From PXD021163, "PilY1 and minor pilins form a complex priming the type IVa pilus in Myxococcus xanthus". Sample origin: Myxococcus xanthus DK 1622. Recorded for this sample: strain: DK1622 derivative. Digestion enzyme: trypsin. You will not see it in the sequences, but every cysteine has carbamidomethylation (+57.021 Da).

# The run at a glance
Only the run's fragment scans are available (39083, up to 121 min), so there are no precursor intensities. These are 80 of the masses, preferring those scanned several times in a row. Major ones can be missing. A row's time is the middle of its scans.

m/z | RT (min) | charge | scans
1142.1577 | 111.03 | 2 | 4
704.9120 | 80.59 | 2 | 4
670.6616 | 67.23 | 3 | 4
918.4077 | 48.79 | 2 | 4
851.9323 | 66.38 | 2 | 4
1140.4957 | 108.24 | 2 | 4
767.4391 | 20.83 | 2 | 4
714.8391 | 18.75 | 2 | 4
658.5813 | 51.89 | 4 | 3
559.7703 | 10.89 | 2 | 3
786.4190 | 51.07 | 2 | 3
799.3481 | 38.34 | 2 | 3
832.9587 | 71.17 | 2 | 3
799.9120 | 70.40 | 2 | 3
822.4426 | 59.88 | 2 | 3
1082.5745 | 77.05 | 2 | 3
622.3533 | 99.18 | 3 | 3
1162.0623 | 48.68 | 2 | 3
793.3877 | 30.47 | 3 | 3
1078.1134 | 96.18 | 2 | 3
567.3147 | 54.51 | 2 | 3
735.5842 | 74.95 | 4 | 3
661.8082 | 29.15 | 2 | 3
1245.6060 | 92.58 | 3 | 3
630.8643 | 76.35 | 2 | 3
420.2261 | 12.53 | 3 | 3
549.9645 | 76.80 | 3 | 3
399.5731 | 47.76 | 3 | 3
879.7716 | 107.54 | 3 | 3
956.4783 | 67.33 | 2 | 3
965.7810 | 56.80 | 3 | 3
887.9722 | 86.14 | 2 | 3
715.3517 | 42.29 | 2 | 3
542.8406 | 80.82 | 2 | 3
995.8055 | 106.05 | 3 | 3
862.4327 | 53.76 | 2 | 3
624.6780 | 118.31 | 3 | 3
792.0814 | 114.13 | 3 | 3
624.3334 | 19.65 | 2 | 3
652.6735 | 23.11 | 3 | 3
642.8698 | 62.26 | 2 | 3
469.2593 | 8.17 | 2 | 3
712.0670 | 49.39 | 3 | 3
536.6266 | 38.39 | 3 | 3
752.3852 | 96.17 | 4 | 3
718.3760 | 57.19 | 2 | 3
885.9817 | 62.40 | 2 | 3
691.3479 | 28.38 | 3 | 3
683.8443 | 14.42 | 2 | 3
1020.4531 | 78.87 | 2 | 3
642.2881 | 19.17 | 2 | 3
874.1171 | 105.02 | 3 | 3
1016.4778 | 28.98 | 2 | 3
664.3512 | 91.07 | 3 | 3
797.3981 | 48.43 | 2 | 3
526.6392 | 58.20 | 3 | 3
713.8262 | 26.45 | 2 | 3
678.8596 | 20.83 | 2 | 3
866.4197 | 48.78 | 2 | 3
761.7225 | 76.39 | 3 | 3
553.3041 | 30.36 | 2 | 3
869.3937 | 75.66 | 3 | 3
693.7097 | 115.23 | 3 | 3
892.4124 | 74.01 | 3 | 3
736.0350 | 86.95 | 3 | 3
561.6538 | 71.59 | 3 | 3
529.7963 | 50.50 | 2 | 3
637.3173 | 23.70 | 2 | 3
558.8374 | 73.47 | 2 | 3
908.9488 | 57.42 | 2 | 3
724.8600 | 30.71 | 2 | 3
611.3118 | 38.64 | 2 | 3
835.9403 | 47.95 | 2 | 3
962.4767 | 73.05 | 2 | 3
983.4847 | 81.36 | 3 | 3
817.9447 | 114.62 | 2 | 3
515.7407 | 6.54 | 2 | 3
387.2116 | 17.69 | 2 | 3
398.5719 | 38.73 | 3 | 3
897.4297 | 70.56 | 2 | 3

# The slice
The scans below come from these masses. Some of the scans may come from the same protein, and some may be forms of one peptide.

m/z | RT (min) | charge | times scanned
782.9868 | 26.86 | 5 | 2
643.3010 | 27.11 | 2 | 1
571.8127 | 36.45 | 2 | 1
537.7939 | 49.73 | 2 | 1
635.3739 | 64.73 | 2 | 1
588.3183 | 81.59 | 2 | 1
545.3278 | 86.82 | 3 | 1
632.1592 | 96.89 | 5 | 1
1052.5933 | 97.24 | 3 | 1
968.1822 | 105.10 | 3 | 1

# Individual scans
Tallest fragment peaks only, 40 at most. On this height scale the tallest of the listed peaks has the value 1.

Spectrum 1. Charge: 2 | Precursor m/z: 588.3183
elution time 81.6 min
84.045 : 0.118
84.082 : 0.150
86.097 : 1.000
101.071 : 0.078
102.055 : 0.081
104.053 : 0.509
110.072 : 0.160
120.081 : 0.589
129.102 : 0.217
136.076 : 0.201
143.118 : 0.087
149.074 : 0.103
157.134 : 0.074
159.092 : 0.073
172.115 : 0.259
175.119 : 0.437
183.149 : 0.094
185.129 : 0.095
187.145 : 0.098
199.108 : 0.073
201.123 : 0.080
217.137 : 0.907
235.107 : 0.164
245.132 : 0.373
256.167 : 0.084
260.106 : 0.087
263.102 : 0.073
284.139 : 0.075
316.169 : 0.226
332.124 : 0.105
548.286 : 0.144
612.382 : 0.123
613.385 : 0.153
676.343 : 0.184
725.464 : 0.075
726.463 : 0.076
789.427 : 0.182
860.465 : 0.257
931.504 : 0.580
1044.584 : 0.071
Peptide matches:
1. MLAALQMLER [firm]
Peak annotations:
  175.119 y1
  548.286 y4
  676.343 y5
  789.427 y6
  860.465 y7
  931.504 y8
  1044.584 y9
  245.132 b2
  316.169 b3
  217.137 a2
  157.134 int LA-CO
  185.129 int LA
  256.167 int LAA
  260.106 int QM
  84.045 imm. E-H2O
  86.097 imm. L/I
  101.071 imm. Q
  102.055 imm. E
  104.053 imm. M

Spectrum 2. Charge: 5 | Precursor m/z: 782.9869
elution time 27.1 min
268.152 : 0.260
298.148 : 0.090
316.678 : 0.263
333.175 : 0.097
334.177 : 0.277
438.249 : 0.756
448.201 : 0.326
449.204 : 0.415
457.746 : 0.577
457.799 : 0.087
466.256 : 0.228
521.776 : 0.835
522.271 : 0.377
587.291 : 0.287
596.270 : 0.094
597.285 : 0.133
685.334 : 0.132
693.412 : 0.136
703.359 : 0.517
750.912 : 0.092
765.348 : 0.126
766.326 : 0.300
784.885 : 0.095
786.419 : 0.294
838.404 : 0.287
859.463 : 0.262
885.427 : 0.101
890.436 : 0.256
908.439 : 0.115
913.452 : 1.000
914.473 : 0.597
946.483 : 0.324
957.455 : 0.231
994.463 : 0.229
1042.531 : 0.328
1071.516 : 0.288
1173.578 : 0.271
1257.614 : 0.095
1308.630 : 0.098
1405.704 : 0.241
Peptide matches:
1. RPPSPPPGQQMPQPHHPHQPNYPPQHSGSQVVVDR [good]
Peak annotations:
  859.463 y8
  946.483 y9
  1405.704 y13
  703.359 y13++
  784.885 y14++
  890.436 y16++
  1071.516 y19++
  838.404 y22+++
  913.452 y24+++
  438.249 b4
  268.152 b5++
  316.678 b6++
  786.419 b8
  914.473 b9
  457.746 b9++
  1042.531 b10
  521.776 b10++
  1173.578 b11
  587.291 b11++
  885.427 b16++
  597.285 int PQPHH

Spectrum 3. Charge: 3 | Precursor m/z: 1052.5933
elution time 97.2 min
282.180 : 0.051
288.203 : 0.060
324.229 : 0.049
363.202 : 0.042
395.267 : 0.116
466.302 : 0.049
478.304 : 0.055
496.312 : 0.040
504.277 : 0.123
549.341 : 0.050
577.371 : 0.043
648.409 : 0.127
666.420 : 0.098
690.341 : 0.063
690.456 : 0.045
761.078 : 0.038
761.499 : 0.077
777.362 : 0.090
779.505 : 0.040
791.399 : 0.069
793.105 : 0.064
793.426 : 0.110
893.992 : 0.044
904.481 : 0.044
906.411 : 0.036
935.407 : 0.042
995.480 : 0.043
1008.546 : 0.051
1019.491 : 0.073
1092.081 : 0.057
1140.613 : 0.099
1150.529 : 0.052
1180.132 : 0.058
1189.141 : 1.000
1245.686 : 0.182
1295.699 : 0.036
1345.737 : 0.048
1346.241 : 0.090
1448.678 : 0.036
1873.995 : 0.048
Peptide matches:
1. APLLATVLPPPAPMPPPQPVVRPISDSELR [good]
Peak annotations:
  288.203 y2
  504.277 y4
  893.992 y16++
  1092.081 y20++
  1140.613 y21++
  1189.141 y22++
  1245.686 y23++
  1345.737 y25++
  282.180 b3
  395.267 b4
  466.302 b5
  666.420 b7
  779.505 b8
  1180.132 y22-H2O++
  549.341 b6-H2O
  648.409 b7-H2O
  761.499 b8-H2O
  324.229 int PLL
  363.202 int PPPA
  496.312 int PLLAT
  1346.241 y25++ isotope

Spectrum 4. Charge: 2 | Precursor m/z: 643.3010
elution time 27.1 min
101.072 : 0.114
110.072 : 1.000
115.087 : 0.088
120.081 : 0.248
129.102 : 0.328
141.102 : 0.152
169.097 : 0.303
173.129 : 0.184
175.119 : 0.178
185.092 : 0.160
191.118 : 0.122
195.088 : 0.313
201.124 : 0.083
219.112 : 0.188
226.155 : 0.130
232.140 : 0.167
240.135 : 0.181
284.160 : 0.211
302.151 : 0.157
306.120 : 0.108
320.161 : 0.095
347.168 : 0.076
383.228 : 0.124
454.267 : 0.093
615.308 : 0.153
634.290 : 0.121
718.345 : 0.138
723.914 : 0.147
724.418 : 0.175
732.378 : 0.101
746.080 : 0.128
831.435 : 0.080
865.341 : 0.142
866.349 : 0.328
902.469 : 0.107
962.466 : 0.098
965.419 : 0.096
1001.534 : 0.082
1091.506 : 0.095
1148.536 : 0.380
Peptide matches:
1. HGETEWNSLGR [fair]
2. HGETEWSINGR [speculative]
Peak annotations for the leading candidate:
  175.119 y1
  232.140 y2
  732.378 y6
  962.466 y8
  1091.506 y9
  1148.536 y10
  195.088 b2
  306.120 b3-H2O
  634.290 parent-H2O++
  110.072 imm. H

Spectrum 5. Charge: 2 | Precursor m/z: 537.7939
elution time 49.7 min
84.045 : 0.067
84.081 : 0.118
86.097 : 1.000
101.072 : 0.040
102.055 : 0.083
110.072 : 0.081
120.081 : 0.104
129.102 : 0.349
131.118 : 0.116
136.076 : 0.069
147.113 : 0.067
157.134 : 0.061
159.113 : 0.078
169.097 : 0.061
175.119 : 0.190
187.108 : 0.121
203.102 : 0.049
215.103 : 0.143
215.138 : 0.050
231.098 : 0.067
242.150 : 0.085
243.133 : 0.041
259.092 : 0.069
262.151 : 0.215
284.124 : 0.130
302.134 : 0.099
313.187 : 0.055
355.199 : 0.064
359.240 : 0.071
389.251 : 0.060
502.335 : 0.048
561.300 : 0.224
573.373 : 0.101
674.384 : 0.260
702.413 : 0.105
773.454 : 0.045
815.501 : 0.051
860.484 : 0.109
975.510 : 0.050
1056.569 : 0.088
Peptide matches:
1. VDSVISDALR [firm]
Peak annotations:
  175.119 y1
  359.240 y3
  561.300 y5
  674.384 y6
  773.454 y7
  860.484 y8
  975.510 y9
  215.103 b2
  302.134 b3
  284.124 b3-H2O
  187.108 a2
  86.097 imm. L/I
Apparently also in the isolation window: EEIEAITLR (2+, m/z 537.30): b2 259.092, y3 389.251, y4 502.335, y5 573.373, y6 702.413, y7 815.501

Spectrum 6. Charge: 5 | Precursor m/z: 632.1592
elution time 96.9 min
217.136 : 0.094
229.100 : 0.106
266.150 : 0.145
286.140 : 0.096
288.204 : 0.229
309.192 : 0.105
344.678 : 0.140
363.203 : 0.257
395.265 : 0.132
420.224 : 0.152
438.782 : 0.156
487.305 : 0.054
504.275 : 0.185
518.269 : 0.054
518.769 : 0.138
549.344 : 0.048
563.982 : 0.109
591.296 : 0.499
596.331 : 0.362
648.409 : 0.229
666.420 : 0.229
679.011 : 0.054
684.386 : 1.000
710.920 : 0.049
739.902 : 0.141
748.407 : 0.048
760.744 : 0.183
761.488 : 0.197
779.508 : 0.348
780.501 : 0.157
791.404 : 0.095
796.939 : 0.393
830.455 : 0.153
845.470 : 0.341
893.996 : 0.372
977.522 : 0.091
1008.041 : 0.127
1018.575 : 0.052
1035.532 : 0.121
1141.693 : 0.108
Peptide matches:
1. APLLATVLPPPAPMPPPQPVVRPISDSELR as its M+1 isotope [good]
Peak annotations:
  288.204 y2
  504.275 y4
  684.386 y12++
  748.407 y13++
  796.939 y14++
  845.470 y15++
  563.982 y15+++
  893.996 y16++
  596.331 y16+++
  1008.041 y18++
  760.744 y21+++
  395.265 b4
  666.420 b7
  779.508 b8
  1141.693 b12
  739.902 y13-NH3++
  549.344 b6-H2O
  648.409 b7-H2O
  761.488 b8-H2O
  229.100 int PM
  266.150 int PPA
  363.203 int PPPA
  420.224 int PPPQ
  591.296 int PPPAPM

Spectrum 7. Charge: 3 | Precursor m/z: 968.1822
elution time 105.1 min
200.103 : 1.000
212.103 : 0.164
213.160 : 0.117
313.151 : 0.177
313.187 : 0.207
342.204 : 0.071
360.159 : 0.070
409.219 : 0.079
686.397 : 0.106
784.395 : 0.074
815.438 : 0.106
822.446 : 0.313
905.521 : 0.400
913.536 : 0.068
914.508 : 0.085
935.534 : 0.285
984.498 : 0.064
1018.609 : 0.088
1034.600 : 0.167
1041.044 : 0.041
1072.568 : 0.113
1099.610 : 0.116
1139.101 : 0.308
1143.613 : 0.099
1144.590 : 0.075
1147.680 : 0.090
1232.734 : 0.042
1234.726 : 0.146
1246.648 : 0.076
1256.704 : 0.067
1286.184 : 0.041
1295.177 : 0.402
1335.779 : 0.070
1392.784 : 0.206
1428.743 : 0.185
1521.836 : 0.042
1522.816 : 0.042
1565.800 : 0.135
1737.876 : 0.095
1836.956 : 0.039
Peptide matches:
1. AQLPNTPVLMVTAHGDIASAVEAIQAGAR as its M+1 isotope [good]
Peak annotations:
  686.397 y7
  815.438 y8
  914.508 y9
  1072.568 y11
  1143.613 y12
  1256.704 y13
  1428.743 y15
  1565.800 y16
  1737.876 y18
  1836.956 y19
  984.498 y20++
  1041.044 y21++
  1139.101 y23++
  1246.648 y25++
  1295.177 y26++
  200.103 b2
  313.187 b3
  212.103 int PN
  213.160 int VL
  313.151 int PNT
  409.219 int VTAH

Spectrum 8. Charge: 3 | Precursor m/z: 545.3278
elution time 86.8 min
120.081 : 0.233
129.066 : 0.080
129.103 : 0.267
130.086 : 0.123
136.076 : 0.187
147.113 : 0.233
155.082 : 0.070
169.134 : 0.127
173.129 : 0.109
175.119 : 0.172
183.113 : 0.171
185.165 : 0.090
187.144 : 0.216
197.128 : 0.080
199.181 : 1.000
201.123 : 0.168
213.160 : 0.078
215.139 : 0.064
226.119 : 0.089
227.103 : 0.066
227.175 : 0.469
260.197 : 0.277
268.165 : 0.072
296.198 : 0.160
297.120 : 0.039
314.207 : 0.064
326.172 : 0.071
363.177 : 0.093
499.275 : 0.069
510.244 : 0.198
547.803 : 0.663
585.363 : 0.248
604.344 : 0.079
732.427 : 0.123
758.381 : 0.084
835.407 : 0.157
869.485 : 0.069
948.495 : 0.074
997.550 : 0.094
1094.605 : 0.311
Peptide matches:
1. LLVTLPGAHFPVELK [firm]
Peak annotations:
  147.113 y1
  260.197 y2
  585.363 y5
  732.427 y6
  869.485 y7
  997.550 y9
  499.275 y9++
  1094.605 y10
  547.803 y10++
  604.344 y11++
  227.175 b2
  129.103 y1-H2O
  130.086 y1-NH3
  199.181 a2
  129.066 int GA
  155.082 int PG
  169.134 int PV-CO
  173.129 int VT-CO
  183.113 int VT-H2O
  185.165 int LV-CO
  187.144 int TL-CO
  197.128 int PV
  201.123 int VT
  213.160 int LV
  215.139 int TL
  226.119 int PGA
  268.165 int LPG
  296.198 int LVT-H2O
  314.207 int LVT
  326.172 int PVE
  363.177 int PGAH
  510.244 int PGAHF
  120.081 imm. F

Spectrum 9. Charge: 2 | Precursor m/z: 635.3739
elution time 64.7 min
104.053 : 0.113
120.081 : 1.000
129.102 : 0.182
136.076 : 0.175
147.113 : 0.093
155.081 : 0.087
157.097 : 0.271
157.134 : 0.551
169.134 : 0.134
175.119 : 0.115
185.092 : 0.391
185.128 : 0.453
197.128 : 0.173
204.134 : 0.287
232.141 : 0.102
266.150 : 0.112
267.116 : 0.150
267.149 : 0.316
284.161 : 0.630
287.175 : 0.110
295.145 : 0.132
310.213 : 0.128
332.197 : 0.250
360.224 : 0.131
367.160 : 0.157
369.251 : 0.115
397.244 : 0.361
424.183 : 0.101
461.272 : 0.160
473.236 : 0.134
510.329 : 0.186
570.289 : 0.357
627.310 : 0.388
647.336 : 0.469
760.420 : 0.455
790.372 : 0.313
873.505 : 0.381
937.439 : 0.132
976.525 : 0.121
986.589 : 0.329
Peptide matches:
1. SPVLLLGETGVGK [firm]
Peak annotations:
  147.113 y1
  204.134 y2
  360.224 y4
  461.272 y5
  647.336 y7
  760.420 y8
  873.505 y9
  986.589 y10
  185.092 b2
  284.161 b3
  397.244 b4
  510.329 b5
  129.102 y1-H2O
  266.150 b3-H2O
  157.097 a2
  369.251 a4
  169.134 int PV-CO
  197.128 int PV
  310.213 int PVL

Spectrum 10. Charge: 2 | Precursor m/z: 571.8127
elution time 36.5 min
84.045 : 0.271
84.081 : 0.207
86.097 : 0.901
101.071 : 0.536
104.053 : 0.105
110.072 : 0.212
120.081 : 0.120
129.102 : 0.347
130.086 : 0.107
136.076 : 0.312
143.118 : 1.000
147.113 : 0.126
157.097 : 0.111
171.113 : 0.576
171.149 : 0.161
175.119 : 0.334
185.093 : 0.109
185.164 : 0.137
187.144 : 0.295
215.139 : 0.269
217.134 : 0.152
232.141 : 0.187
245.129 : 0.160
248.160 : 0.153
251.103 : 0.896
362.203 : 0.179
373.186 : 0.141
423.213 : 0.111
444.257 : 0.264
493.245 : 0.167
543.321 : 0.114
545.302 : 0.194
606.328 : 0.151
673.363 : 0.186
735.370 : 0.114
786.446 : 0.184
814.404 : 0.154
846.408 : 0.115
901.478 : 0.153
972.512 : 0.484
Peptide matches:
1. AVADLQLQER [firm]
Peak annotations:
  175.119 y1
  545.302 y4
  673.363 y5
  786.446 y6
  901.478 y7
  972.512 y8
  171.113 b2
  143.118 a2
  84.045 imm. E-H2O
  86.097 imm. L/I
  101.071 imm. Q
Apparently also in the isolation window: DYQELMNTK (2+, m/z 571.26): y1 147.113, y2 248.160, y3 362.203, y4 493.245, y5 606.328, y6 735.370

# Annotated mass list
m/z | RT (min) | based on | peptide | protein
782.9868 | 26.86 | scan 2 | RPPSPPPGQQMPQPHHPHQPNYPPQHSGSQVVVDR | DUF4476 domain-containing protein (Q1D100)
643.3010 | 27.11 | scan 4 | HGETEWNSLGR (uncertain) | -
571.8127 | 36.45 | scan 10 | AVADLQLQER | Sigma-54 dependent DNA-binding response regulator (Q1D326)
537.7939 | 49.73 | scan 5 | VDSVISDALR | Phosphoglycerate mutase family protein (Q1CZG8)
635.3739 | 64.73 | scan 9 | SPVLLLGETGVGK | Sigma-54 dependent DNA-binding response regulator (Q1D326)
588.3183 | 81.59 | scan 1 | MLAALQMLER | Sigma-54 dependent DNA-binding response regulator (Q1D326)
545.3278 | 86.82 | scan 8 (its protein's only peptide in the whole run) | LLVTLPGAHFPVELK | PilZ domain-containing protein (Q1D5V3) (rests on one peptide)
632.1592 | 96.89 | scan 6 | APLLATVLPPPAPMPPPQPVVRPISDSELR as its M+1 isotope | DUF4476 domain-containing protein (Q1D100)
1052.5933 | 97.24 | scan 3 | APLLATVLPPPAPMPPPQPVVRPISDSELR | DUF4476 domain-containing protein (Q1D100)
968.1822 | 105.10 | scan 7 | AQLPNTPVLMVTAHGDIASAVEAIQAGAR as its M+1 isotope | -

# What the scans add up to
- Scans 1, 9 and 10: 3 peptides of Sigma-54 dependent DNA-binding response regulator (MXAN_4785, Q1D326). These scans cover residues 117-126, 148-157 and 164-176 of its 447 residues.
- Scans 2, 3 and 6: 2 peptides of DUF4476 domain-containing protein (MXAN_5530, Q1D100). These scans cover residues 45-79 and 125-154 of its 240 residues.